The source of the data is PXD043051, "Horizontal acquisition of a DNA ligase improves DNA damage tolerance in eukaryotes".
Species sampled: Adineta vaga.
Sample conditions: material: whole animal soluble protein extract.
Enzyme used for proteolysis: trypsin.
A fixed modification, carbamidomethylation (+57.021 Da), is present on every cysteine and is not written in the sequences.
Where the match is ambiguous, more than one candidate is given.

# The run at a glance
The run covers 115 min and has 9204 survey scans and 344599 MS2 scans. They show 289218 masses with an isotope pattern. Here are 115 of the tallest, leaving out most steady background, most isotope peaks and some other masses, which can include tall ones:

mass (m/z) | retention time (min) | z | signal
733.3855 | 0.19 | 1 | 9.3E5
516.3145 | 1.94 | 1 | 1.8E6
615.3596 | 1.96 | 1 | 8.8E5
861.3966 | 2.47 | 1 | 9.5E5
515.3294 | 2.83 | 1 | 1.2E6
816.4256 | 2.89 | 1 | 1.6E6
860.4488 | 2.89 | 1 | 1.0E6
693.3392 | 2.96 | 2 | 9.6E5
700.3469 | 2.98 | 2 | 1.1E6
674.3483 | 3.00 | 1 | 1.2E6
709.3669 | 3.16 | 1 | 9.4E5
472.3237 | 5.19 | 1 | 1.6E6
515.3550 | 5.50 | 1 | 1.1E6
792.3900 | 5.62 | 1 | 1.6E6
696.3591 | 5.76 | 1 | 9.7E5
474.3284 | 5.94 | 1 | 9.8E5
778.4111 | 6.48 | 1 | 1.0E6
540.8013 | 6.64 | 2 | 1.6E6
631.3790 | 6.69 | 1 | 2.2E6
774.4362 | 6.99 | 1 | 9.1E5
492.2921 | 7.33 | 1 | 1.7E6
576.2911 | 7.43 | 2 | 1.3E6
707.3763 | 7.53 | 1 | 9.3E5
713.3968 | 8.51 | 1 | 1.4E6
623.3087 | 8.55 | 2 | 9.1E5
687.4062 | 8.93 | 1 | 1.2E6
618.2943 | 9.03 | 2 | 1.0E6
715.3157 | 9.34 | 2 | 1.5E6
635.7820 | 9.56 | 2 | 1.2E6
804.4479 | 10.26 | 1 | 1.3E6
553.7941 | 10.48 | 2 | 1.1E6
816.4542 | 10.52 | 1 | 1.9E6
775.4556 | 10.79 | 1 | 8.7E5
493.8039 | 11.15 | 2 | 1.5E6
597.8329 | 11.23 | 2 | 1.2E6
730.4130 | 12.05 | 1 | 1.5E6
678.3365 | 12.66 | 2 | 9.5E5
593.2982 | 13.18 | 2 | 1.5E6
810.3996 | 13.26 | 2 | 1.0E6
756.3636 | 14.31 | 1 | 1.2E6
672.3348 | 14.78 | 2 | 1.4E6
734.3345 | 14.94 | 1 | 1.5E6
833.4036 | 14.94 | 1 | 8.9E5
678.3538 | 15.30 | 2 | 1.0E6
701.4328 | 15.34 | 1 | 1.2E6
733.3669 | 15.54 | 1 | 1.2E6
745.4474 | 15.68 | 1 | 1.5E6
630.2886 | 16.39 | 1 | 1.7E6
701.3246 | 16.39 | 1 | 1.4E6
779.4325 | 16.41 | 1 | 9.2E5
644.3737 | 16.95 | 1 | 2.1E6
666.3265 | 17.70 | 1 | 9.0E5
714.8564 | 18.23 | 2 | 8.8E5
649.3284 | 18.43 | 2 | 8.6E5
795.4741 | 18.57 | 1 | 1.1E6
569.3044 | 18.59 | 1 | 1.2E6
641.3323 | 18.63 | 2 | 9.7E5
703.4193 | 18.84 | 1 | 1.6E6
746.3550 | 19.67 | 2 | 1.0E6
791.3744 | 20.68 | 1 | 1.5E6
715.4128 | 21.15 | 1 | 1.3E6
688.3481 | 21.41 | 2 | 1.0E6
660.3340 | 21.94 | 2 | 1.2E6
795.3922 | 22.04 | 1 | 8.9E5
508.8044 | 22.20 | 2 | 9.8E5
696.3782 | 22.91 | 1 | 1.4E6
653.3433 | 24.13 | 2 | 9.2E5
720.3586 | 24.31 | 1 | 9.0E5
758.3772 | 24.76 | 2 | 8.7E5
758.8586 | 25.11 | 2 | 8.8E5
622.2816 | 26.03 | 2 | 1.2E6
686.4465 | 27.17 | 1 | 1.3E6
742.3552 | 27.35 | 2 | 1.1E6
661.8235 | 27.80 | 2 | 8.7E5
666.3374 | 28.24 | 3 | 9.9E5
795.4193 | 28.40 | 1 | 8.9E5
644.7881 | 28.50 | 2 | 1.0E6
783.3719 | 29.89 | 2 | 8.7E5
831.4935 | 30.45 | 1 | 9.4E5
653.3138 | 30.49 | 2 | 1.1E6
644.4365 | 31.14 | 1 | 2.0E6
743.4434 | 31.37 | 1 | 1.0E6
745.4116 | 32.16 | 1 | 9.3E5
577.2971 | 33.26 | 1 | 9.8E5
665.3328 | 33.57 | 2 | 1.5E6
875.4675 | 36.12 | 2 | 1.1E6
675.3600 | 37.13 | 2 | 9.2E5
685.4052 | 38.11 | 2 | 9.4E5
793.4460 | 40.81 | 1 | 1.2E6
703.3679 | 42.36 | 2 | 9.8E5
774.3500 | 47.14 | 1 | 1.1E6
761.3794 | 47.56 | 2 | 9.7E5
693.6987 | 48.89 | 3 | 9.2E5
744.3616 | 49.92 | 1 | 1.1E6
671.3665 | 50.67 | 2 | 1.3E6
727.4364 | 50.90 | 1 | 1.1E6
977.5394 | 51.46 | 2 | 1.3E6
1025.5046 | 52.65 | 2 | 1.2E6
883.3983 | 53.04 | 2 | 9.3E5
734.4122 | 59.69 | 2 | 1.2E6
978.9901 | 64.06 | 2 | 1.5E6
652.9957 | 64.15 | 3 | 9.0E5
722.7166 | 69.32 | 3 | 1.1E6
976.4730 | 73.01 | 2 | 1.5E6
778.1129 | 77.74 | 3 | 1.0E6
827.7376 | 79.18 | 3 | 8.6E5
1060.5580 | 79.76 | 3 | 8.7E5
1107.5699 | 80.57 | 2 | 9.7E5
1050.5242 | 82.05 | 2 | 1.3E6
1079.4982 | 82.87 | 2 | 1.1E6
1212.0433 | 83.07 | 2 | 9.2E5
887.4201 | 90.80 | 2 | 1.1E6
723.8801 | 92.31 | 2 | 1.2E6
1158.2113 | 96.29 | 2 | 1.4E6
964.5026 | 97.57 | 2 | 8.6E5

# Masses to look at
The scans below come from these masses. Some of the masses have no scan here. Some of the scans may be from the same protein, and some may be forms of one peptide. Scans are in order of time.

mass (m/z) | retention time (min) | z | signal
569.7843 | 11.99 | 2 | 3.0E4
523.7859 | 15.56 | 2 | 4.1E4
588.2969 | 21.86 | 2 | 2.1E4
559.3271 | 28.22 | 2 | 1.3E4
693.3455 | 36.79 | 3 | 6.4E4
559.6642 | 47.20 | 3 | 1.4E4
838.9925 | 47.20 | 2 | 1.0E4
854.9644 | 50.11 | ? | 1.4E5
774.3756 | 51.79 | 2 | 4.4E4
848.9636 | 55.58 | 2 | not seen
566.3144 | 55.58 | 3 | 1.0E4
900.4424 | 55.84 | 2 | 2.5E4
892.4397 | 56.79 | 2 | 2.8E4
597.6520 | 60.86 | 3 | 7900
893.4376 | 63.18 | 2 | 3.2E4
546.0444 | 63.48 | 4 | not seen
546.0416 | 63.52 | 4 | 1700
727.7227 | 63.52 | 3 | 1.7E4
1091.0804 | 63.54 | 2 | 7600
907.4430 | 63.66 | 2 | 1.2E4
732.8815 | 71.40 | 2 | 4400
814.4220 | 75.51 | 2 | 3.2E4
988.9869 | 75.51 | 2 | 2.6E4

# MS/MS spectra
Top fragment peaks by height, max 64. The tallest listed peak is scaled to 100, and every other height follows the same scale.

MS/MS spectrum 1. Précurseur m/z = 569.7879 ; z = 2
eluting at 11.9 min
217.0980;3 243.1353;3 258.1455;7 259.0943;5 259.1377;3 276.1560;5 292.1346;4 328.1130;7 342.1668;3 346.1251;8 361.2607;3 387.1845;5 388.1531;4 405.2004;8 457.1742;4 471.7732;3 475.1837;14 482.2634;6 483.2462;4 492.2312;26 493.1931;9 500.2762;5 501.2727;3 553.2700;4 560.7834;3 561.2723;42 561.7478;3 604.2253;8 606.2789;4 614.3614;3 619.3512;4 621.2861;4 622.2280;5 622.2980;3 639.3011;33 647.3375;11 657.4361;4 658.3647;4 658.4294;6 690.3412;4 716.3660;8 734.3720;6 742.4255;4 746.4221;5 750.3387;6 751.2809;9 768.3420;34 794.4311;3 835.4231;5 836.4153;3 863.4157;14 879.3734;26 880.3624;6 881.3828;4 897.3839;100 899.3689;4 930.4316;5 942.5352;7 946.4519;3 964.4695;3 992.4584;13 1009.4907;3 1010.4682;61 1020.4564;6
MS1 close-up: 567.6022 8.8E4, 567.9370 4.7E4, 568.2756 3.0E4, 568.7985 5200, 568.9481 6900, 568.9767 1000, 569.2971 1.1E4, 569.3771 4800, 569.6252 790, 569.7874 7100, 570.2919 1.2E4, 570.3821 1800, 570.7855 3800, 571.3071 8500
Candidate peptides:
- KIEEFSEEK (99%)
Protein: RNA ligase (ATP) (EDS130_LOCUS33376, A0A813PGQ8, Adineta ricciae)
Peak annotations: 276.1560 -> y2, 405.2004 -> y3, 492.2312 -> y4, 639.3011 -> y5, 768.3420 -> y6, 897.3839 -> y7, 1010.4682 -> y8, 500.2762 -> b4, 647.3375 -> b5, 734.3720 -> b6, 863.4157 -> b7, 992.4584 -> b8, 258.1455 -> y2-H2O, 387.1845 -> y3-H2O, 621.2861 -> y5-H2O, 750.3387 -> y6-H2O, 879.3734 -> y7-H2O, 880.3624 -> y7-NH3, 482.2634 -> b4-H2O, 483.2462 -> b4-NH3, 716.3660 -> b6-H2O, 835.4231 -> a7, 964.4695 -> a8, 560.7834 -> parent-H2O^2, 561.2723 -> parent-NH3^2, 243.1353 -> int. IE, 259.0943 -> int. EE, 328.1130 -> int. SEE-H2O, 346.1251 -> int. SEE, 493.1931 -> int. EEFS

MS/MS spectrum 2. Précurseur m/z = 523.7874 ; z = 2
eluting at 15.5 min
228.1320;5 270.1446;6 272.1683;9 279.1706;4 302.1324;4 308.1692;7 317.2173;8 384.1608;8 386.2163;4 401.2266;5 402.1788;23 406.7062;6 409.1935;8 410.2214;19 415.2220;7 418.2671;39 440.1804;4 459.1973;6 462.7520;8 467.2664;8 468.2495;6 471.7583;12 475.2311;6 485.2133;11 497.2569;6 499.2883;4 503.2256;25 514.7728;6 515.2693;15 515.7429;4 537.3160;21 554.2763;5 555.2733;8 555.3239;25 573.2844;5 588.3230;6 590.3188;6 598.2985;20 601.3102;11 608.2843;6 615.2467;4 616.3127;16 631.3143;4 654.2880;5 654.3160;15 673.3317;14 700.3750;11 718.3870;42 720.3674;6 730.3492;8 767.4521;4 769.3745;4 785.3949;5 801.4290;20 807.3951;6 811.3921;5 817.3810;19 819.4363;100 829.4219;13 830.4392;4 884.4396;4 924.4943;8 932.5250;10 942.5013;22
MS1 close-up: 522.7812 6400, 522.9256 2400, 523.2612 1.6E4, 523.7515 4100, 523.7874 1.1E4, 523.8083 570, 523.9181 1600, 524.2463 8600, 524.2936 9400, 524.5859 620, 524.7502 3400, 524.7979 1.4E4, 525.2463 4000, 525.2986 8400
Candidate peptides:
- NLTYHTLGK (99%)
Protein: Rieske domain-containing protein (IZO911_LOCUS1568, A0A813MD69, Adineta steineri)
Peak annotations: 317.2173 -> y3, 418.2671 -> y4, 555.3239 -> y5, 718.3870 -> y6, 819.4363 -> y7, 410.2214 -> y7^2, 932.5250 -> y8, 228.1320 -> b2, 730.3492 -> b6, 537.3160 -> y5-H2O, 700.3750 -> y6-H2O, 801.4290 -> y7-H2O, 514.7728 -> parent-H2O^2, 515.2693 -> parent-NH3^2, 402.1788 -> int. TYH, 503.2256 -> int. TYHT

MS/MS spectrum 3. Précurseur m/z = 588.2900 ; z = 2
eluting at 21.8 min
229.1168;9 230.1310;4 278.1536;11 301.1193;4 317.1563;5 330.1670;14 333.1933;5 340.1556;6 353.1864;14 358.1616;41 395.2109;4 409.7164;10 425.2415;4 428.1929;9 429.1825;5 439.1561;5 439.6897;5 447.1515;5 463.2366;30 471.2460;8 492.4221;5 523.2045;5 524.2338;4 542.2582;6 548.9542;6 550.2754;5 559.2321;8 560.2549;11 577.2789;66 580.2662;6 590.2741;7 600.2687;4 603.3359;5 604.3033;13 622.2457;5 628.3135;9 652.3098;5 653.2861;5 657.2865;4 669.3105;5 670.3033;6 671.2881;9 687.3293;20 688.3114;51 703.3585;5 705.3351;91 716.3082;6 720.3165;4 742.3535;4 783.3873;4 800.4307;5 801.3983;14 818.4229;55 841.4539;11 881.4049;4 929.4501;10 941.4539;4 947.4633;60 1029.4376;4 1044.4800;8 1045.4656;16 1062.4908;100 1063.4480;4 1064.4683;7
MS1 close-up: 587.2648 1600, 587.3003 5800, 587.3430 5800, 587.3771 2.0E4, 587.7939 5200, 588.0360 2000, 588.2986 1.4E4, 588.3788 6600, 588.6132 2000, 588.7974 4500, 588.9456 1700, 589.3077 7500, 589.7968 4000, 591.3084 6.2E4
Candidate peptides:
- IDEIQNGQMK (99%)
Protein: Rieske domain-containing protein (IZO911_LOCUS1568, A0A813MD69, Adineta steineri)
Peak annotations: 278.1536 -> y2, 463.2366 -> y4, 577.2789 -> y5, 705.3351 -> y6, 818.4229 -> y7, 409.7164 -> y7^2, 947.4633 -> y8, 1062.4908 -> y9, 229.1168 -> b2, 358.1616 -> b3, 471.2460 -> b4, 560.2549 -> y5-NH3, 688.3114 -> y6-NH3, 801.3983 -> y7-NH3, 929.4501 -> y8-H2O, 1044.4800 -> y9-H2O, 1045.4656 -> y9-NH3, 340.1556 -> b3-H2O, 881.4049 -> b8-NH3, 330.1670 -> a3, 428.1929 -> int. QNGQ

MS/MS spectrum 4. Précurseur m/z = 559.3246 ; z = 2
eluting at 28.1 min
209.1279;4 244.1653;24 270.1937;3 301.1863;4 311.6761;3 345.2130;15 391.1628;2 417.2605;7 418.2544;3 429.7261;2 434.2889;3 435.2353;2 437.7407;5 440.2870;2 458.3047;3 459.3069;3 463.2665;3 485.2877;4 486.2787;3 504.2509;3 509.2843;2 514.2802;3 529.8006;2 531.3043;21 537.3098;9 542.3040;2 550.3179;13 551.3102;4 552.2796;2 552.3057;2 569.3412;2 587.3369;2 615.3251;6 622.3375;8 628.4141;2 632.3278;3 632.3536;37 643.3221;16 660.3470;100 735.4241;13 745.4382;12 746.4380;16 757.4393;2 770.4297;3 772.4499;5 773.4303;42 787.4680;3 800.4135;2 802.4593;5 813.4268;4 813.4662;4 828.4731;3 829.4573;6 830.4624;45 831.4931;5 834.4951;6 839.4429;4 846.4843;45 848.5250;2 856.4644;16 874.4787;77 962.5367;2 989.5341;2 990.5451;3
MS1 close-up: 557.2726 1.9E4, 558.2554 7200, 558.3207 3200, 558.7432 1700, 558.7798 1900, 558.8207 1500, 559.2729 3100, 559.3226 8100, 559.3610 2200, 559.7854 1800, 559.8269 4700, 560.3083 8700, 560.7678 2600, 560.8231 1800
Candidate peptides:
- RLFNEITPK (99%)
Protein: RNA ligase (ATP) (EDS130_LOCUS33376, A0A813PGQ8, Adineta ricciae)
Peak annotations: 244.1653 -> y2, 345.2130 -> y3, 587.3369 -> y5, 270.1937 -> b2, 417.2605 -> b3, 531.3043 -> b4, 660.3470 -> b5, 773.4303 -> b6, 874.4787 -> b7, 437.7407 -> b7^2, 440.2870 -> y4-H2O, 514.2802 -> b4-NH3, 643.3221 -> b5-NH3, 856.4644 -> b7-H2O, 632.3536 -> a5, 745.4382 -> a6, 846.4843 -> a7, 550.3179 -> parent-H2O^2, 391.1628 -> int. FNE

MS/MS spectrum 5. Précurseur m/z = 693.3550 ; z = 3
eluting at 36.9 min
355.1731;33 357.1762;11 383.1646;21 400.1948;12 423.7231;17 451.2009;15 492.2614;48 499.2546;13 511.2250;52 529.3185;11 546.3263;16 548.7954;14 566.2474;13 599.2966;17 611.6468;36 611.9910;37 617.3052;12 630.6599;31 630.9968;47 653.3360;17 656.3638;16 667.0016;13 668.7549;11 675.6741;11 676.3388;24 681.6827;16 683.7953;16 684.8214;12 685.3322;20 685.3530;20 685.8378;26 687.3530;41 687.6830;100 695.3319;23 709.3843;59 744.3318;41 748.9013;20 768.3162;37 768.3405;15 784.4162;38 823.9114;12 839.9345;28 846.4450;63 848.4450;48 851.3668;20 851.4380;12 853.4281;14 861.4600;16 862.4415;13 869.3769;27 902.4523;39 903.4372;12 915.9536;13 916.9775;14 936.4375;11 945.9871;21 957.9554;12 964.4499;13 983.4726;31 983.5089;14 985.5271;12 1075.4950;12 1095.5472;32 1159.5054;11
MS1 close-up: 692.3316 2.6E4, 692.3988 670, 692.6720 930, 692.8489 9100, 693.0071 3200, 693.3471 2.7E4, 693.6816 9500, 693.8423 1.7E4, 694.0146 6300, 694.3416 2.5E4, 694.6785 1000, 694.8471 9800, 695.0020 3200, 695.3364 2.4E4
Candidate peptides:
- STGHQAADTILHHYLGQTK (99%)
Protein: Rieske domain-containing protein (IZO911_LOCUS1568, A0A813MD69, Adineta steineri)
Peak annotations: 546.3263 -> y5, 709.3843 -> y6, 846.4450 -> y7, 423.7231 -> y7^2, 983.5089 -> y8, 492.2614 -> y8^2, 548.7954 -> y9^2, 748.9013 -> y13^2, 784.4162 -> y14^2, 848.4450 -> y15^2, 916.9775 -> y16^2, 630.6599 -> y17^3, 383.1646 -> b4, 511.2250 -> b5, 768.3162 -> b8, 869.3769 -> b9, 1095.5472 -> b11, 685.3322 -> b13^2, 915.9536 -> b17^2, 839.9345 -> y15-NH3^2, 851.3668 -> b9-H2O, 964.4499 -> b10-H2O, 676.3388 -> b13-H2O^2, 957.9554 -> b18-NH3^2, 355.1731 -> a4, 687.3530 -> parent-H2O^3, 687.6830 -> parent-NH3^3, 630.9968 -> y17^3 isotope, 685.8378 -> b13^2 isotope

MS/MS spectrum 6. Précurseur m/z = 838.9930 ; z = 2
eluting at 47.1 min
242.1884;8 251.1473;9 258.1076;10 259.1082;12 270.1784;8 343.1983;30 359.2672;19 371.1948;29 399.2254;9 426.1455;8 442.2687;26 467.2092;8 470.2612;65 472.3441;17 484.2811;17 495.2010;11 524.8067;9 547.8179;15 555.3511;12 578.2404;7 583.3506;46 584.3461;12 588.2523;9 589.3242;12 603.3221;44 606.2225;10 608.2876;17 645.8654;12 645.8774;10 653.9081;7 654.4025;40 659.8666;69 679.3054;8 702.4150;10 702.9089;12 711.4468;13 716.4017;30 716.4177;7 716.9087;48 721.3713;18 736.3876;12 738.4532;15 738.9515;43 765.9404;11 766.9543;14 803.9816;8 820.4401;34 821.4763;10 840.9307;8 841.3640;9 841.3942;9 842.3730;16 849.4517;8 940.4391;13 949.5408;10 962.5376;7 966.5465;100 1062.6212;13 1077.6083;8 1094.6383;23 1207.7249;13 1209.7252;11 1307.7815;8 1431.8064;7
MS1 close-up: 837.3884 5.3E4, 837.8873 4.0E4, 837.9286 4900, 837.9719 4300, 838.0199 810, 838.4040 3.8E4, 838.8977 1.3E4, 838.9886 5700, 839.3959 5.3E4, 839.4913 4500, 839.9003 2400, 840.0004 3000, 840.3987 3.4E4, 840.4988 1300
Candidate peptides:
- AEGIVIKPMHEILVK (99%)
Protein: RNA ligase (ATP) (EDS130_LOCUS33376, A0A813PGQ8, Adineta ricciae)
Peak annotations: 359.2672 -> y3, 472.3441 -> y4, 738.4532 -> y6, 966.5465 -> y8, 1094.6383 -> y9, 547.8179 -> y9^2, 1207.7249 -> y10, 653.9081 -> y11^2, 738.9515 -> y13^2, 258.1076 -> b3, 371.1948 -> b4, 470.2612 -> b5, 583.3506 -> b6, 711.4468 -> b7, 603.3221 -> b11^2, 659.8666 -> b12^2, 1431.8064 -> b13, 716.4017 -> b13^2, 765.9404 -> b14^2, 1077.6083 -> y9-NH3, 343.1983 -> a4, 442.2687 -> a5, 555.3511 -> a6, 242.1884 -> int. IK, 399.2254 -> int. EGIV, 495.2010 -> int. PMHE, 608.2876 -> int. PMHEI, 721.3713 -> int. PMHEIL, 716.9087 -> b13^2 isotope

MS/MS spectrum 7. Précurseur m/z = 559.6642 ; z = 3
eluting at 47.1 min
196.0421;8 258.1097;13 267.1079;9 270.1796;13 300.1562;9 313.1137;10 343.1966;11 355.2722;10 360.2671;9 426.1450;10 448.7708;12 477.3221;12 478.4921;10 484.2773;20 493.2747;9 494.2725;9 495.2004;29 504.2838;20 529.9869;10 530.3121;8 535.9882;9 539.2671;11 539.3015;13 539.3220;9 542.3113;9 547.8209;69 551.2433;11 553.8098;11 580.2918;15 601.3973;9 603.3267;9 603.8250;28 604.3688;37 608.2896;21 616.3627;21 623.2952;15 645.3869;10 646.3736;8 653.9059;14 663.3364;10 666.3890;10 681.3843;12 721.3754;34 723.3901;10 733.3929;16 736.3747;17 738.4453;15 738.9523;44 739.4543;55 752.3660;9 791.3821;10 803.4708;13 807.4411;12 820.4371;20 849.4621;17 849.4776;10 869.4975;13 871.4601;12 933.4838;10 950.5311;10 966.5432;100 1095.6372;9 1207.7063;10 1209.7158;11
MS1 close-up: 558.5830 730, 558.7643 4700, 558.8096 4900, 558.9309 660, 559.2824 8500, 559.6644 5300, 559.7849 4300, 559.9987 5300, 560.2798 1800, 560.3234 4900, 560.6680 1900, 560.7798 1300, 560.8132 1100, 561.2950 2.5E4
Same neutral mass as scan 6, at another charge and at about the same time. Shared peaks include that scan's b3, b11^2, y6, y8, y9^2, y10, y11^2 and y13^2.
Candidate peptides:
- AEGIVIKPMHEILVK (99%)
Protein: RNA ligase (ATP) (EDS130_LOCUS33376, A0A813PGQ8, Adineta ricciae)
Peak annotations: 601.3973 -> y5, 738.4453 -> y6, 869.4975 -> y7, 966.5432 -> y8, 547.8209 -> y9^2, 1207.7063 -> y10, 604.3688 -> y10^2, 653.9059 -> y11^2, 738.9523 -> y13^2, 803.4708 -> y14^2, 535.9882 -> y14^3, 258.1097 -> b3, 603.3267 -> b11^2, 539.3015 -> y9-NH3^2, 645.3869 -> y11-NH3^2, 270.1796 -> int. GIV, 300.1562 -> int. EGI, 493.2747 -> int. HEIL, 495.2004 -> int. PMHE, 608.2896 -> int. PMHEI, 721.3754 -> int. PMHEIL, 739.4543 -> y13^2 isotope

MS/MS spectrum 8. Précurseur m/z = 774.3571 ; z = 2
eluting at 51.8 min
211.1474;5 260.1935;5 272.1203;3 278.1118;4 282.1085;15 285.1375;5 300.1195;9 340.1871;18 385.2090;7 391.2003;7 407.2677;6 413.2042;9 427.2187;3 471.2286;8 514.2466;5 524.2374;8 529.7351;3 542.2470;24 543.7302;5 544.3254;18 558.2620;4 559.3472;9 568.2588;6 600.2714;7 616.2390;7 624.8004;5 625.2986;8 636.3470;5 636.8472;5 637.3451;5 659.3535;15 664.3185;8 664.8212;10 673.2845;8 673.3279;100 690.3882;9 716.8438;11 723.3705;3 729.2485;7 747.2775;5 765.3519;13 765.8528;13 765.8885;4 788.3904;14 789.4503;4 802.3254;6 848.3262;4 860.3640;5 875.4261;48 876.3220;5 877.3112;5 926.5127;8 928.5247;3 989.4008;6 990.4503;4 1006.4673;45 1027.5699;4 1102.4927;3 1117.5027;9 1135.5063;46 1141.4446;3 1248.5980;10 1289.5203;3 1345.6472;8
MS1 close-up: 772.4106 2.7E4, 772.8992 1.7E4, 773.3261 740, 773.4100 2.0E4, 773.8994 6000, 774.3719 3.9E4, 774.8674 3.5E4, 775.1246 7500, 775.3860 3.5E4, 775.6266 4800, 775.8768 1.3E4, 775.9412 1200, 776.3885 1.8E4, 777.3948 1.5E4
Candidate peptides:
- DSPIEMSEDHFIK (99%)
Protein: Rieske domain-containing protein (IZO911_LOCUS1568, A0A813MD69, Adineta steineri)
Peak annotations: 407.2677 -> y3, 544.3254 -> y4, 659.3535 -> y5, 788.3904 -> y6, 875.4261 -> y7, 1006.4673 -> y8, 1135.5063 -> y9, 568.2588 -> y9^2, 1248.5980 -> y10, 624.8004 -> y10^2, 1345.6472 -> y11, 673.3279 -> y11^2, 716.8438 -> y12^2, 300.1195 -> b3, 413.2042 -> b4, 542.2470 -> b5, 673.2845 -> b6, 1141.4446 -> b10, 1117.5027 -> y9-H2O, 664.3185 -> y11-H2O^2, 282.1085 -> b3-H2O, 524.2374 -> b5-H2O, 385.2090 -> a4, 765.3519 -> parent-H2O^2, 285.1375 -> int. HF, 340.1871 -> int. PIE, 427.2187 -> int. SPIE, 471.2286 -> int. PIEM, 558.2620 -> int. PIEMS, 664.8212 -> y11-H2O^2 isotope, 765.8528 -> parent-H2O^2 isotope

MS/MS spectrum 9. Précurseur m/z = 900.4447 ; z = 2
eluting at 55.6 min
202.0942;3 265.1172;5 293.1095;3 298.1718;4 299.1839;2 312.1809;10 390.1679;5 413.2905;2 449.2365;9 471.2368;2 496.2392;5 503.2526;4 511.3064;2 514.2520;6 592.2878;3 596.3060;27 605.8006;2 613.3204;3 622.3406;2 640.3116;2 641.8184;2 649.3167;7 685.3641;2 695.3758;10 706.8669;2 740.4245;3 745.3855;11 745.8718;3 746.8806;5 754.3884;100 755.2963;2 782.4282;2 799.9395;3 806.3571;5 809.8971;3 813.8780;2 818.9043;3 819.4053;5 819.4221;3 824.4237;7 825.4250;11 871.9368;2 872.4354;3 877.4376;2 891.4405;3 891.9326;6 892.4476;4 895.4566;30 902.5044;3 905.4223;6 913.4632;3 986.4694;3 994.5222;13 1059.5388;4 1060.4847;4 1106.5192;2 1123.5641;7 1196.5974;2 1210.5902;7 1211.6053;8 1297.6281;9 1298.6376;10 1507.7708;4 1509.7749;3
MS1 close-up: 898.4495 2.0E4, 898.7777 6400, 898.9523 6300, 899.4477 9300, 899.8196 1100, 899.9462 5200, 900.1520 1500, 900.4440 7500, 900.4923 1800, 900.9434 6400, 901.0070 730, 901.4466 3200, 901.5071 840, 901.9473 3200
Candidate peptides: unidentified

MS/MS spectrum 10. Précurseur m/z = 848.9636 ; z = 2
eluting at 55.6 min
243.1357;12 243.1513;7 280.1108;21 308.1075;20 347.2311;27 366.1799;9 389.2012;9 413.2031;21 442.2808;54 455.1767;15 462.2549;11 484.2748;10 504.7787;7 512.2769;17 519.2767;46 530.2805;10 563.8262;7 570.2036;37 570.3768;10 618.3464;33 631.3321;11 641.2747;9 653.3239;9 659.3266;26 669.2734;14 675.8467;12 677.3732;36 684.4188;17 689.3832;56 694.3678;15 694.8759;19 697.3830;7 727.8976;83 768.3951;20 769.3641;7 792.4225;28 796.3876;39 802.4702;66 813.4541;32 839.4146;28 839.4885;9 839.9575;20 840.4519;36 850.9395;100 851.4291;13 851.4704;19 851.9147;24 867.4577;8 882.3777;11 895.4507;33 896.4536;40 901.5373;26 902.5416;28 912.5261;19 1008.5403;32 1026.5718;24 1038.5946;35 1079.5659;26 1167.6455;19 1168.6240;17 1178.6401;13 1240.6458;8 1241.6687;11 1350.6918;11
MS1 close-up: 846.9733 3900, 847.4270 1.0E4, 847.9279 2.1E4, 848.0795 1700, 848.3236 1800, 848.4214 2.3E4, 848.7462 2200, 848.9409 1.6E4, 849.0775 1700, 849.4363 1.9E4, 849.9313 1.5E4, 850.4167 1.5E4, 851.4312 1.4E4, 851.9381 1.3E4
Candidate peptides:
- LETSVEHVLAVGDISK (99%)
Protein: Rieske domain-containing protein (IZO911_LOCUS1568, A0A813MD69, Adineta steineri)
Peak annotations: 347.2311 -> y3, 462.2549 -> y4, 519.2767 -> y5, 618.3464 -> y6, 689.3832 -> y7, 802.4702 -> y8, 901.5373 -> y9, 1038.5946 -> y10, 1167.6455 -> y11, 677.3732 -> y13^2, 727.8976 -> y14^2, 792.4225 -> y15^2, 243.1357 -> b2, 530.2805 -> b5, 659.3266 -> b6, 796.3876 -> b7, 895.4507 -> b8, 1008.5403 -> b9, 504.7787 -> b9^2, 1079.5659 -> b10, 1178.6401 -> b11, 1350.6918 -> b13, 675.8467 -> b13^2, 413.2031 -> b4-H2O, 512.2769 -> b5-H2O, 631.3321 -> a6, 768.3951 -> a7, 867.4577 -> a8, 839.9575 -> parent-H2O^2, 840.4519 -> parent-NH3^2, 366.1799 -> int. VEH, 902.5416 -> y9 isotope

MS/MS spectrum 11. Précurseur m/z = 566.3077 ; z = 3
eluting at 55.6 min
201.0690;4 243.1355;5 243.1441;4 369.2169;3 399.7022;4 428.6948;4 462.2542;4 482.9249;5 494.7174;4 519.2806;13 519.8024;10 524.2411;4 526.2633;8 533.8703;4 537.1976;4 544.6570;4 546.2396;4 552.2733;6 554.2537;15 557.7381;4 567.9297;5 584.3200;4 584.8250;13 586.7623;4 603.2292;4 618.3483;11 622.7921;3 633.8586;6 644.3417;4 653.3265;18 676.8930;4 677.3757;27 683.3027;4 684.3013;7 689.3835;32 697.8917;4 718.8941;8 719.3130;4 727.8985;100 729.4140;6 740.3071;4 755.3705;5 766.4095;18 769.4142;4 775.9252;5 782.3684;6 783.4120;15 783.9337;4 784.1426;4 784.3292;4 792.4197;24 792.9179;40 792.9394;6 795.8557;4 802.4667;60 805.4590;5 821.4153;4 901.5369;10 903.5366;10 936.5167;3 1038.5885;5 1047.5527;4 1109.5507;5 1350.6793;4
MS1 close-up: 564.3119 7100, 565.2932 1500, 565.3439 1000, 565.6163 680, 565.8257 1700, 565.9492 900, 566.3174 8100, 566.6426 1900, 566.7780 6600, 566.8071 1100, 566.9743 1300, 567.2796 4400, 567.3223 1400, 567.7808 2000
The same neutral mass as scan 10, at another charge and at about the same time. The peaks in common include scan 10's y6, y7, y8, y9, y10, y13^2, y14^2 and y15^2.
Candidate peptides:
- LETSVEHVLAVGDISK (99%)
Protein: Rieske domain-containing protein (IZO911_LOCUS1568, A0A813MD69, Adineta steineri)
Peak annotations: 462.2542 -> y4, 519.2806 -> y5, 618.3483 -> y6, 689.3835 -> y7, 802.4667 -> y8, 901.5369 -> y9, 1038.5885 -> y10, 519.8024 -> y10^2, 584.3200 -> y11^2, 633.8586 -> y12^2, 677.3757 -> y13^2, 727.8985 -> y14^2, 792.4197 -> y15^2, 243.1355 -> b2, 1350.6793 -> b13, 718.8941 -> y14-H2O^2, 783.4120 -> y15-H2O^2, 792.9179 -> y15^2 isotope

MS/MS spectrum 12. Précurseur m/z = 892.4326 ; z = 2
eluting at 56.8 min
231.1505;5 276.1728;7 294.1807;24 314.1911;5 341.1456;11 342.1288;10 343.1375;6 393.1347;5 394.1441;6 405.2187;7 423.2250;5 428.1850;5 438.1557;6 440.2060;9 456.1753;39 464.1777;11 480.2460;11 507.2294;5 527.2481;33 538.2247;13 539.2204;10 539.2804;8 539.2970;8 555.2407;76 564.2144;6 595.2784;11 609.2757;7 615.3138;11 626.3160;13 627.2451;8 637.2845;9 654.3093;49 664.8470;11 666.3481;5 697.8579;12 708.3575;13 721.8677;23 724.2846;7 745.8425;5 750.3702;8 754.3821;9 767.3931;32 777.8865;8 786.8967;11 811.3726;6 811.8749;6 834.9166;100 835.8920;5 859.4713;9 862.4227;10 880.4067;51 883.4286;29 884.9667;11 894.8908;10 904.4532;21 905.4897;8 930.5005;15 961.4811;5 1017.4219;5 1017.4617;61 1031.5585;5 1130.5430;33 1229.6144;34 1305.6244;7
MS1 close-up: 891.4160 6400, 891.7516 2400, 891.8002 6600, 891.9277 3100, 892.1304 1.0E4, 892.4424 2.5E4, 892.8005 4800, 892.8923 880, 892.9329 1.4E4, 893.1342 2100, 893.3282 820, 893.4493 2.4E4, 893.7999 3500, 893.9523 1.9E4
Candidate peptides:
- DPENVVIHGDLDGEFK (99%)
Protein: Rieske domain-containing protein (IZO911_LOCUS1568, A0A813MD69, Adineta steineri)
Peak annotations: 294.1807 -> y2, 423.2250 -> y3, 480.2460 -> y4, 595.2784 -> y5, 708.3575 -> y6, 880.4067 -> y8, 1017.4617 -> y9, 1130.5430 -> y10, 1229.6144 -> y11, 615.3138 -> y11^2, 664.8470 -> y12^2, 721.8677 -> y13^2, 834.9166 -> y15^2, 342.1288 -> b3, 456.1753 -> b4, 555.2407 -> b5, 654.3093 -> b6, 767.3931 -> b7, 904.4532 -> b8, 961.4811 -> b9, 745.8425 -> b14^2, 276.1728 -> y2-H2O, 405.2187 -> y3-H2O, 637.2845 -> b6-NH3, 750.3702 -> b7-NH3, 527.2481 -> a5, 626.3160 -> a6, 883.4286 -> parent-H2O^2, 341.1456 -> int. PEN, 539.2804 -> int. PENVV

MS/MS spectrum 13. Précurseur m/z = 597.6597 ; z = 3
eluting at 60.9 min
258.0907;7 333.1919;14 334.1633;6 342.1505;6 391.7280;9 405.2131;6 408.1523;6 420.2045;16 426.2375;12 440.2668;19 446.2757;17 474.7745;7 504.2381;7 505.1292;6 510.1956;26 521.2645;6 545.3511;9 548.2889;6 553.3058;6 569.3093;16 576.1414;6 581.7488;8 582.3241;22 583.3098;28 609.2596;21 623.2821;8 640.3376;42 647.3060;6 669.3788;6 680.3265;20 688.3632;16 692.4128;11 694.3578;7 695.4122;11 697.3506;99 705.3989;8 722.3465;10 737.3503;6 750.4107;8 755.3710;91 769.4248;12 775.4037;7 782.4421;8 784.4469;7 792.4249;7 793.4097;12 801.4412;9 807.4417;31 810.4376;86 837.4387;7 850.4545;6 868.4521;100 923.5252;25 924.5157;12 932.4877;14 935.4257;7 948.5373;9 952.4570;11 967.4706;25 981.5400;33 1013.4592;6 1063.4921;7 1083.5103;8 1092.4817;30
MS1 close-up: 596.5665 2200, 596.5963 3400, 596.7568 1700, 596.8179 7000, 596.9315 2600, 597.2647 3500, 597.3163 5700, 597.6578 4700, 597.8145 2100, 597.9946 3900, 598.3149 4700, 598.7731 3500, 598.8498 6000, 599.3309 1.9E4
Candidate peptides:
- DLKPENILLDAEGHVK (99%)
Protein: Uncharacterized protein (EDS130_LOCUS5380, A0A813TIT7, Adineta ricciae)
Peak annotations: 440.2668 -> y4, 569.3093 -> y5, 640.3376 -> y6, 755.3710 -> y7, 868.4521 -> y8, 981.5400 -> y9, 583.3098 -> b5, 697.3506 -> b6, 810.4376 -> b7, 923.5252 -> b8, 737.3503 -> y7-H2O, 850.4545 -> y8-H2O, 680.3265 -> b6-NH3, 792.4249 -> b7-H2O, 793.4097 -> b7-NH3, 782.4421 -> a7

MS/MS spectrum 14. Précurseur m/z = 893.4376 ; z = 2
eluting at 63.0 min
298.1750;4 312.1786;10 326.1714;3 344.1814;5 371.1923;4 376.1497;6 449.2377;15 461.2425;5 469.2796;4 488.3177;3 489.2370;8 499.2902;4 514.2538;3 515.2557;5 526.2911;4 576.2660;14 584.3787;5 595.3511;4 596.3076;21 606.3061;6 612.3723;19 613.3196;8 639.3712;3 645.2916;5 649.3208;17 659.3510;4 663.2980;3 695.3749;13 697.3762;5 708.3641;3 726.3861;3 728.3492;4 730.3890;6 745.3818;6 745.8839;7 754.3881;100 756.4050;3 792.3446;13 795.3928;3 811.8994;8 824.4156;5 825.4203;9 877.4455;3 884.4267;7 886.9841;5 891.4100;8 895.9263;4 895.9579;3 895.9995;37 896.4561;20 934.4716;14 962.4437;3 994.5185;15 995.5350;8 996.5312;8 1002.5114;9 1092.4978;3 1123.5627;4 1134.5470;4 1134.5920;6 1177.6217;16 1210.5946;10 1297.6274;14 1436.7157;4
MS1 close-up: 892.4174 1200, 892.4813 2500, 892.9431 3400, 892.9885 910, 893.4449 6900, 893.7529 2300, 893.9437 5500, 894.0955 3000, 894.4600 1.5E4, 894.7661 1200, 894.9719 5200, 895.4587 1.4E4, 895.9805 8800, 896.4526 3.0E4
Candidate peptides:
- YDPLSSEVAEVFHHR (99%)
Protein: Rieske domain-containing protein (IZO911_LOCUS1568, A0A813MD69, Adineta steineri)
Peak annotations: 312.1786 -> y2, 449.2377 -> y3, 596.3076 -> y4, 695.3749 -> y5, 824.4156 -> y6, 994.5185 -> y8, 1123.5627 -> y9, 1210.5946 -> y10, 1297.6274 -> y11, 649.3208 -> y11^2, 754.3881 -> y13^2, 811.8994 -> y14^2, 376.1497 -> b3, 489.2370 -> b4, 576.2660 -> b5, 663.2980 -> b6, 792.3446 -> b7, 891.4100 -> b8, 962.4437 -> b9, 877.4455 -> y7-H2O, 745.3818 -> y13-H2O^2, 745.8839 -> y13-NH3^2, 645.2916 -> b6-H2O, 461.2425 -> a4, 884.4267 -> parent-H2O^2, 298.1750 -> int. PLS, 326.1714 -> int. DPL, 514.2538 -> int. PLSSE, 613.3196 -> int. PLSSEV

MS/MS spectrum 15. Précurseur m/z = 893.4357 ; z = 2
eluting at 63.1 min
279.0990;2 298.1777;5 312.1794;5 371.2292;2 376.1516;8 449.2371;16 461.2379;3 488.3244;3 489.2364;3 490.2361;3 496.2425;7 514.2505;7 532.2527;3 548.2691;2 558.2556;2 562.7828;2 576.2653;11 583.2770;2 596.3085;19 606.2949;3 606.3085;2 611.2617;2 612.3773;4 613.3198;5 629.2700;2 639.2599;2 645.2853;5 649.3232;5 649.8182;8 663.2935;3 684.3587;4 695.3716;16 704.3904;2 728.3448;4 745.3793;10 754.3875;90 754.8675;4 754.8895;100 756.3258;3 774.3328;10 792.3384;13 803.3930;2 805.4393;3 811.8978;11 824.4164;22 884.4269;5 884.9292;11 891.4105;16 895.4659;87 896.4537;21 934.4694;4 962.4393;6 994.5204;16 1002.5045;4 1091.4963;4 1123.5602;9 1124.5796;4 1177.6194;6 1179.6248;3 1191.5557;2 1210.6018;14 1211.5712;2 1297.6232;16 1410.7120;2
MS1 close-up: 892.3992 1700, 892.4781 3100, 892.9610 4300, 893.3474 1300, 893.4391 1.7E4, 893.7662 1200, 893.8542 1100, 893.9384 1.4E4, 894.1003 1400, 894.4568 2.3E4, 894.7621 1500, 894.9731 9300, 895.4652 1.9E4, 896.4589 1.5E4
The same precursor as scan 14 and at about the same time. Shared peaks include that scan's y6, y8, y9, y10, y11, y11^2, y13^2 and y14^2.
Candidate peptides:
- YDPLSSEVAEVFHHR (99%)
Protein: Rieske domain-containing protein (IZO911_LOCUS1568, A0A813MD69, Adineta steineri)
Peak annotations: 312.1794 -> y2, 449.2371 -> y3, 596.3085 -> y4, 695.3716 -> y5, 824.4164 -> y6, 895.4659 -> y7, 994.5204 -> y8, 1123.5602 -> y9, 1210.6018 -> y10, 1297.6232 -> y11, 649.3232 -> y11^2, 1410.7120 -> y12, 754.3875 -> y13^2, 811.8978 -> y14^2, 279.0990 -> b2, 376.1516 -> b3, 489.2364 -> b4, 576.2653 -> b5, 663.2935 -> b6, 792.3384 -> b7, 891.4105 -> b8, 962.4393 -> b9, 1091.4963 -> b10, 745.3793 -> y13-H2O^2, 803.3930 -> y14-NH3^2, 558.2556 -> b5-H2O, 645.2853 -> b6-H2O, 774.3328 -> b7-H2O, 461.2379 -> a4, 548.2691 -> a5, 884.4269 -> parent-H2O^2, 884.9292 -> parent-NH3^2, 298.1777 -> int. PLS, 514.2505 -> int. PLSSE, 613.3198 -> int. PLSSEV, 754.8895 -> y13^2 isotope

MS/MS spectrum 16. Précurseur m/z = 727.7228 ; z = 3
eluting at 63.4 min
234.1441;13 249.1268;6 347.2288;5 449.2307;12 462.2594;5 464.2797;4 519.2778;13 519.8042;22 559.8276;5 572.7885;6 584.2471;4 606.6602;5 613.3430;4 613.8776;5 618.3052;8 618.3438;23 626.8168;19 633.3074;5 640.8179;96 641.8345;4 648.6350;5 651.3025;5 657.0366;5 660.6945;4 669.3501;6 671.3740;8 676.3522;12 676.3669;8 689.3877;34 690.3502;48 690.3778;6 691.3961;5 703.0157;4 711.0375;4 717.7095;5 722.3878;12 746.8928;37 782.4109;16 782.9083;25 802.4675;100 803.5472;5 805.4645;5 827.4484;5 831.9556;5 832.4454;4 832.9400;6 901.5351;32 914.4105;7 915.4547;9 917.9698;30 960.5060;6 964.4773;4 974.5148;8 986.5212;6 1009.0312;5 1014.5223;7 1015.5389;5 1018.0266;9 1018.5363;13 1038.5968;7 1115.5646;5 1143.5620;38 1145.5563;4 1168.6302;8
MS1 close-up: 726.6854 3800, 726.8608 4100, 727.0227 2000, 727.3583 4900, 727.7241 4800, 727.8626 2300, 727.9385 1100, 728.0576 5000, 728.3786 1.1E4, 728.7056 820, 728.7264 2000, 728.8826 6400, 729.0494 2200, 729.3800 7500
Compared with scan 10, this peptide measures about 484.23 Da heavier. Shared peaks include that scan's y3, y4, y5, y6, y7, y8, y9 and y10. Moved by the same mass, divided by the ion's charge: scan 10's b5 to 1014.5223 (b9 here), b6 to 1143.5620 (b10 here), b9^2 to 746.8928 (b13^2 here), b13^2 to 917.9698 (b17^2 here).
Candidate peptides:
- VNDRLETSVEHVLAVGDISK (99%)
Protein: Rieske domain-containing protein (IZO911_LOCUS1568, A0A813MD69, Adineta steineri)
Peak annotations: 234.1441 -> y2, 347.2288 -> y3, 462.2594 -> y4, 519.2778 -> y5, 618.3438 -> y6, 689.3877 -> y7, 802.4675 -> y8, 901.5351 -> y9, 1038.5968 -> y10, 519.8042 -> y10^2, 915.4547 -> b8, 1014.5223 -> b9, 1143.5620 -> b10, 640.8179 -> b11^2, 690.3502 -> b12^2, 746.8928 -> b13^2, 782.4109 -> b14^2, 917.9698 -> b17^2, 974.5148 -> b18^2, 1018.0266 -> b19^2, 671.3740 -> y7-H2O, 449.2307 -> b8-H2O^2, 1009.0312 -> b19-H2O^2, 986.5212 -> a9, 1115.5646 -> a10, 782.9083 -> b14^2 isotope, 1018.5363 -> b19^2 isotope

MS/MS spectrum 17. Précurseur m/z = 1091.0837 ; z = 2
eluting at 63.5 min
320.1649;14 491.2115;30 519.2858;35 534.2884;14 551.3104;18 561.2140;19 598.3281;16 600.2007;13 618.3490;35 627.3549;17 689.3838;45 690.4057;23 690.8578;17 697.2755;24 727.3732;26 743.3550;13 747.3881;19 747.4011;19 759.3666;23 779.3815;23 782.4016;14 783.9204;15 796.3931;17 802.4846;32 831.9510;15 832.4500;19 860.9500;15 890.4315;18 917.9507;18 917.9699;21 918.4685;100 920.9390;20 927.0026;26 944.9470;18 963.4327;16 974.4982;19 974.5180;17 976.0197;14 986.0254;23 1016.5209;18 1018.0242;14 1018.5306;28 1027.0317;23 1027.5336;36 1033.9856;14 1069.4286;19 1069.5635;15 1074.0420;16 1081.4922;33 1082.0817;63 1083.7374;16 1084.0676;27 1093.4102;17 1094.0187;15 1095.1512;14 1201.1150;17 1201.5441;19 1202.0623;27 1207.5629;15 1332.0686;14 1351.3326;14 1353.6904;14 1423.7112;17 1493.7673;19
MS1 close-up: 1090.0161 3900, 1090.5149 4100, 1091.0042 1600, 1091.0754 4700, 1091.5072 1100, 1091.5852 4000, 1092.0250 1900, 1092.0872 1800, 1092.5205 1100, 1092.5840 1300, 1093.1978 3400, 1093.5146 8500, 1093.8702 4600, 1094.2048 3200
The same neutral mass as scan 16, at another charge and at about the same time. Recurring here: that scan's b14^2, b17^2, b18^2, b19^2, y5, y6 and y7.
Candidate peptides:
- VNDRLETSVEHVLAVGDISK (90%)
Protein: Rieske domain-containing protein (IZO911_LOCUS1568, A0A813MD69, Adineta steineri)
Peak annotations: 519.2858 -> y5, 618.3490 -> y6, 689.3838 -> y7, 927.0026 -> y17^2, 598.3281 -> b5, 727.3732 -> b6, 782.4016 -> b14^2, 831.9510 -> b15^2, 917.9699 -> b17^2, 974.5180 -> b18^2, 1018.0242 -> b19^2, 976.0197 -> y18-NH3^2, 1082.0817 -> parent-H2O^2, 832.4500 -> b15^2 isotope, 1018.5306 -> b19^2 isotope

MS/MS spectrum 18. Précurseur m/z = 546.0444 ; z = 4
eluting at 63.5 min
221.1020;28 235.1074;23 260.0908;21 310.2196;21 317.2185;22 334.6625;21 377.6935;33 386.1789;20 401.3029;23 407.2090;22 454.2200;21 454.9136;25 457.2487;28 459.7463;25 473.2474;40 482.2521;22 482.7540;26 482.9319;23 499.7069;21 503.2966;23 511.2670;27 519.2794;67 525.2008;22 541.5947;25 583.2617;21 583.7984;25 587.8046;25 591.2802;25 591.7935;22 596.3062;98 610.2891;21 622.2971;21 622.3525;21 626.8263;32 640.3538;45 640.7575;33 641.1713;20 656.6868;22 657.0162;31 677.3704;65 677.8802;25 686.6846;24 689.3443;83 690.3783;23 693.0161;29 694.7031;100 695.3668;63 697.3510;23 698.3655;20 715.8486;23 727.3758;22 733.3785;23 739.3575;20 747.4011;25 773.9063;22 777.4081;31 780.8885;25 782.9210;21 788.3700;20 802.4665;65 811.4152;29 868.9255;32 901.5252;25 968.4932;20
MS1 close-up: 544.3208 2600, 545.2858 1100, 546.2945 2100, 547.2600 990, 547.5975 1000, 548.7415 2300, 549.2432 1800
Same neutral mass as scan 16, at another charge and at about the same time. The peaks in common include scan 16's y5, y8 and y9.
Candidate peptides:
- VNDRLETSVEHVLAVGDISK (90%)
Protein: Rieske domain-containing protein (IZO911_LOCUS1568, A0A813MD69, Adineta steineri)
Peak annotations: 519.2794 -> y5, 802.4665 -> y8, 901.5252 -> y9, 677.3704 -> y13^2, 656.6868 -> y18^3, 694.7031 -> y19^3, 727.3758 -> b6, 773.9063 -> b14-NH3^2, 657.0162 -> y18^3 isotope

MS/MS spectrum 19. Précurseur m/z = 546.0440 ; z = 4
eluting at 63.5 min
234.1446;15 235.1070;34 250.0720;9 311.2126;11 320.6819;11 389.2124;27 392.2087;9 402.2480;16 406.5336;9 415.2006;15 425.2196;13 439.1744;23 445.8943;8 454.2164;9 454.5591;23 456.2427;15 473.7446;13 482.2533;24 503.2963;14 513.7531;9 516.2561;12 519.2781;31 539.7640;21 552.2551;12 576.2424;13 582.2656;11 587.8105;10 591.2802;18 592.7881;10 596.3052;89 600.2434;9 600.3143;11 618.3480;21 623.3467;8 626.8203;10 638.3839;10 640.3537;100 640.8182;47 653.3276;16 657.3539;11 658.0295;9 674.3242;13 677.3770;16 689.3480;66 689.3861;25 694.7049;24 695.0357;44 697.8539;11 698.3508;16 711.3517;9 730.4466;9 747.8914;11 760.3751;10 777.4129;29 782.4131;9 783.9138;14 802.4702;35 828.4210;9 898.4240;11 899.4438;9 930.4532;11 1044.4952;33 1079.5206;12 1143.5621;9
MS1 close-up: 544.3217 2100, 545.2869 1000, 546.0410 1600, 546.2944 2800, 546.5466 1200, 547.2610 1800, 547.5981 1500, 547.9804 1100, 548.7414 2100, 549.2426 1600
The same neutral mass as scan 16, in a different charge state and at about the same time. Recurring here: scan 16's b10, b11^2, b14^2, y2, y5, y6, y7 and y8.
Candidate peptides:
- VNDRLETSVEHVLAVGDISK (90%)
Protein: Rieske domain-containing protein (IZO911_LOCUS1568, A0A813MD69, Adineta steineri)
Peak annotations: 234.1446 -> y2, 519.2781 -> y5, 618.3480 -> y6, 689.3861 -> y7, 802.4702 -> y8, 677.3770 -> y13^2, 694.7049 -> y19^3, 828.4210 -> b7, 1143.5621 -> b10, 640.8182 -> b11^2, 782.4131 -> b14^2, 783.9138 -> y15-NH3^2, 898.4240 -> b8-NH3, 695.0357 -> y19^3 isotope

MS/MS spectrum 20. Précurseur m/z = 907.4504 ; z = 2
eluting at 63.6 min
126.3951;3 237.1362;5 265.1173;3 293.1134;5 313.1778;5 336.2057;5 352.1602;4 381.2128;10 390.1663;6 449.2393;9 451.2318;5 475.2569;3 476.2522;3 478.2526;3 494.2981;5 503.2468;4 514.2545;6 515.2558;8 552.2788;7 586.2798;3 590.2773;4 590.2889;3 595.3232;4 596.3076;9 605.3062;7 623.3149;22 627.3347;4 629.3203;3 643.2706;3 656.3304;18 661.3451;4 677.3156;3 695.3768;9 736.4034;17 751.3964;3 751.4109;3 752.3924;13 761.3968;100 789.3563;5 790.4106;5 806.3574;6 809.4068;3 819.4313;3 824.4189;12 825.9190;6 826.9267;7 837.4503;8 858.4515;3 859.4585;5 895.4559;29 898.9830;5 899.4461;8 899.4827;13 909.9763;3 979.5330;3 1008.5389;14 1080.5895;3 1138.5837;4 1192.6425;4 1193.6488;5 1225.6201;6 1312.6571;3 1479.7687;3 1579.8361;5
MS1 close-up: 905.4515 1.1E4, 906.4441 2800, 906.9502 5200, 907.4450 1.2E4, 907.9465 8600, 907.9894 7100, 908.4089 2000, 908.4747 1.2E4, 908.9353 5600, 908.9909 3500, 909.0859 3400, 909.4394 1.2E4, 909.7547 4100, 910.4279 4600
Candidate peptides: no confident match

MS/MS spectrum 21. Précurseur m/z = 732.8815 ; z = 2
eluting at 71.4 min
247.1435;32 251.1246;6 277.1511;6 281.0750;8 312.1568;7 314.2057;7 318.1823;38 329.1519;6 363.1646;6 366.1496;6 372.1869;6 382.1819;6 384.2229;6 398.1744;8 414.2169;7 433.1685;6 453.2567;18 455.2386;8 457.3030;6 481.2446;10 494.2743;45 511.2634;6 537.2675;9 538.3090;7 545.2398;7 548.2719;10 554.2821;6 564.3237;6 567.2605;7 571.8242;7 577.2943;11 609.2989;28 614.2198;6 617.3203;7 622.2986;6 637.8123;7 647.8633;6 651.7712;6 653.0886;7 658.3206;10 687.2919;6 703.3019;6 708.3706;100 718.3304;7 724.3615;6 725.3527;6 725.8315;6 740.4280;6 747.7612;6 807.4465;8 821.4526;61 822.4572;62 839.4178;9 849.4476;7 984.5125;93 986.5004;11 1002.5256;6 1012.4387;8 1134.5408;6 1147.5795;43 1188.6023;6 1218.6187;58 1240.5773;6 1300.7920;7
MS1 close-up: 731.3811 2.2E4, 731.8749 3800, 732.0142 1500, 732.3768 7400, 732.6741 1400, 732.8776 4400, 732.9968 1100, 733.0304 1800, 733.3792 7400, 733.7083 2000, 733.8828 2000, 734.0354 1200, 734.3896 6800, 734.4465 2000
Candidate peptides:
- FVAYYIVDGYVR (99%)
Protein: Rieske domain-containing protein (IZO911_LOCUS1568, A0A813MD69, Adineta steineri)
Peak annotations: 494.2743 -> y4, 609.2989 -> y5, 708.3706 -> y6, 821.4526 -> y7, 984.5125 -> y8, 1147.5795 -> y9, 1218.6187 -> y10, 247.1435 -> b2, 318.1823 -> b3, 481.2446 -> b4, 724.3615 -> parent-NH3^2, 398.1744 -> int. AYY, 822.4572 -> y7 isotope

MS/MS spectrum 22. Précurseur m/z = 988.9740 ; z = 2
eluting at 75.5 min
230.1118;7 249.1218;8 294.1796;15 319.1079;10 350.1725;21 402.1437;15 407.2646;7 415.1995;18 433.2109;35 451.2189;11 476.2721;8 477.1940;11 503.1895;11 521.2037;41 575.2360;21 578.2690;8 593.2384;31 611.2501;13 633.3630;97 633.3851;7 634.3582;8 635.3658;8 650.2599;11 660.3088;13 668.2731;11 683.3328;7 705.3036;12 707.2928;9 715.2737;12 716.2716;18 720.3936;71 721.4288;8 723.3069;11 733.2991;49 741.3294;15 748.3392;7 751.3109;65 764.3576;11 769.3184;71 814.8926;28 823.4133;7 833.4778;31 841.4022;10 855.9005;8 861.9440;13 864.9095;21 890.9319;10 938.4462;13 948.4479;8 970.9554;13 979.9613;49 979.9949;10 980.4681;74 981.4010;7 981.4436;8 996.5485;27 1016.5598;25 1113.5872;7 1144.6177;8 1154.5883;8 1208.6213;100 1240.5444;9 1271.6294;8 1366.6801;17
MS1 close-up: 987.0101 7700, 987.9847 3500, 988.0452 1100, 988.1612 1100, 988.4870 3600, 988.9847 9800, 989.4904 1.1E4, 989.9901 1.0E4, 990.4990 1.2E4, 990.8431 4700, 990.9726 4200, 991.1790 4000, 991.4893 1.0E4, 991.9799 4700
Candidate peptides:
- TFTTCGTPDYLSPELFK (99%)
Protein: Uncharacterized protein (EDS130_LOCUS5380, A0A813TIT7, Adineta ricciae)
Peak annotations: 294.1796 -> y2, 407.2646 -> y3, 633.3630 -> y5, 720.3936 -> y6, 833.4778 -> y7, 996.5485 -> y8, 1208.6213 -> y10, 1366.6801 -> y12, 864.9095 -> y15^2, 938.4462 -> y16^2, 249.1218 -> b2, 350.1725 -> b3, 451.2189 -> b4, 611.2501 -> b5, 668.2731 -> b6, 769.3184 -> b7, 981.4010 -> b9, 855.9005 -> y15-H2O^2, 433.2109 -> b4-H2O, 593.2384 -> b5-H2O, 650.2599 -> b6-H2O, 751.3109 -> b7-H2O, 741.3294 -> a7, 979.9613 -> parent-H2O^2, 980.4681 -> parent-NH3^2, 319.1079 -> int. TCG

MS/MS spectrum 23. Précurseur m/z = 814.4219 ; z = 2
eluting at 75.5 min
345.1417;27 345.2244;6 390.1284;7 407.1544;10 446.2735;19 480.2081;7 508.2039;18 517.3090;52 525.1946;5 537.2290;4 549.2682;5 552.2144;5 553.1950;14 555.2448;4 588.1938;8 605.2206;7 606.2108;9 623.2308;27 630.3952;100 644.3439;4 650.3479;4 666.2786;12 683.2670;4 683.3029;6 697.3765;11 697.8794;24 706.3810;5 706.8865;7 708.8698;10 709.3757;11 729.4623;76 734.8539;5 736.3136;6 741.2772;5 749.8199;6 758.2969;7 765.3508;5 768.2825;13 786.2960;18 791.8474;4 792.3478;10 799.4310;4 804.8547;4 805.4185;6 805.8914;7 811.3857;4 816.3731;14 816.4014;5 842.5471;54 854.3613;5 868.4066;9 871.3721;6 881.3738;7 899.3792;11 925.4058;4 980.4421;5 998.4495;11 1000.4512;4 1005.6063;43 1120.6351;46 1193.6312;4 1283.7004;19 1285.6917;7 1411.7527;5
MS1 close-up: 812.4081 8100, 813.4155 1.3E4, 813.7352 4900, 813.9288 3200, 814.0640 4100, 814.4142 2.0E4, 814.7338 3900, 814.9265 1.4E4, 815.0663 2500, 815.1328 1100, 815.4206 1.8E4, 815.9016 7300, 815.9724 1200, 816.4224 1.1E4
Candidate peptides:
- SEQYDYLVLATGLR (99%)
Protein: Rieske domain-containing protein (IZO911_LOCUS1568, A0A813MD69, Adineta steineri)
Peak annotations: 345.2244 -> y3, 446.2735 -> y4, 517.3090 -> y5, 630.3952 -> y6, 729.4623 -> y7, 842.5471 -> y8, 1005.6063 -> y9, 1120.6351 -> y10, 1283.7004 -> y11, 1411.7527 -> y12, 706.3810 -> y12^2, 345.1417 -> b3, 508.2039 -> b4, 623.2308 -> b5, 786.2960 -> b6, 899.3792 -> b7, 998.4495 -> b8, 697.3765 -> y12-H2O^2, 605.2206 -> b5-H2O, 606.2108 -> b5-NH3, 768.2825 -> b6-H2O, 881.3738 -> b7-H2O, 980.4421 -> b8-H2O, 480.2081 -> a4, 758.2969 -> a6, 805.4185 -> parent-H2O^2, 407.1544 -> int. QYD, 555.2448 -> int. YDYL, 706.8865 -> y12^2 isotope

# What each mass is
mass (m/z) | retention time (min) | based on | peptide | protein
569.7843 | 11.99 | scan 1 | KIEEFSEEK | RNA ligase (ATP) (A0A813PGQ8)
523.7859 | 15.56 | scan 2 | NLTYHTLGK | Rieske domain-containing protein (A0A813MD69)
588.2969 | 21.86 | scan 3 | IDEIQNGQMK | Rieske domain-containing protein (A0A813MD69)
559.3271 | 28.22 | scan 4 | RLFNEITPK | RNA ligase (ATP) (A0A813PGQ8)
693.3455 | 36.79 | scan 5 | STGHQAADTILHHYLGQTK | Rieske domain-containing protein (A0A813MD69)
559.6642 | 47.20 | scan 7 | AEGIVIKPMHEILVK | RNA ligase (ATP) (A0A813PGQ8)
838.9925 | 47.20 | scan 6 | AEGIVIKPMHEILVK | RNA ligase (ATP) (A0A813PGQ8)
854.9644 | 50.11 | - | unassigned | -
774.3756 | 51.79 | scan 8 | DSPIEMSEDHFIK | Rieske domain-containing protein (A0A813MD69)
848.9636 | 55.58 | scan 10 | LETSVEHVLAVGDISK | Rieske domain-containing protein (A0A813MD69)
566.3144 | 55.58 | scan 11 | LETSVEHVLAVGDISK | Rieske domain-containing protein (A0A813MD69)
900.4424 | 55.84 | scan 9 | unassigned | -
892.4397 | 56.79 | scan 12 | DPENVVIHGDLDGEFK | Rieske domain-containing protein (A0A813MD69)
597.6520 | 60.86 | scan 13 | DLKPENILLDAEGHVK | Uncharacterized protein (A0A813TIT7)
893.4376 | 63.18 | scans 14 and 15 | YDPLSSEVAEVFHHR | Rieske domain-containing protein (A0A813MD69)
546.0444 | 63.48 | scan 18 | VNDRLETSVEHVLAVGDISK | Rieske domain-containing protein (A0A813MD69)
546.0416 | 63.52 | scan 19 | VNDRLETSVEHVLAVGDISK | Rieske domain-containing protein (A0A813MD69)
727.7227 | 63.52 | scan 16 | VNDRLETSVEHVLAVGDISK | Rieske domain-containing protein (A0A813MD69)
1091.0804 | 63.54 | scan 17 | VNDRLETSVEHVLAVGDISK | Rieske domain-containing protein (A0A813MD69)
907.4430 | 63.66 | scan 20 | unassigned | -
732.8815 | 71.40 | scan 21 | FVAYYIVDGYVR | Rieske domain-containing protein (A0A813MD69)
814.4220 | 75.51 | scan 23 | SEQYDYLVLATGLR | Rieske domain-containing protein (A0A813MD69)
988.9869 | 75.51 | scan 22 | TFTTCGTPDYLSPELFK | Uncharacterized protein (A0A813TIT7)

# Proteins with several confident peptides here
- Scans 1, 4, 6 and 7: 3 peptides of RNA ligase (ATP) (EDS130_LOCUS33376, A0A813PGQ8, Adineta ricciae). These scans cover residues 75-83, 208-222 and 236-244 of its 351 residues.
- Scans 2, 3, 5, 8, 10, 11, 12, 14, 15, 16, 17, 18, 19, 21 and 23: 10 peptides of Rieske domain-containing protein (IZO911_LOCUS1568, A0A813MD69, Adineta steineri). These scans cover residues 35-44, 238-246, 250-263, 418-450, 471-489, 523-550 and 557-571 of its 598 residues.
- Scans 13 and 22: 2 peptides of Uncharacterized protein (EDS130_LOCUS5380, A0A813TIT7, Adineta ricciae). These scans cover residues 253-268 and 282-298 of its 439 residues.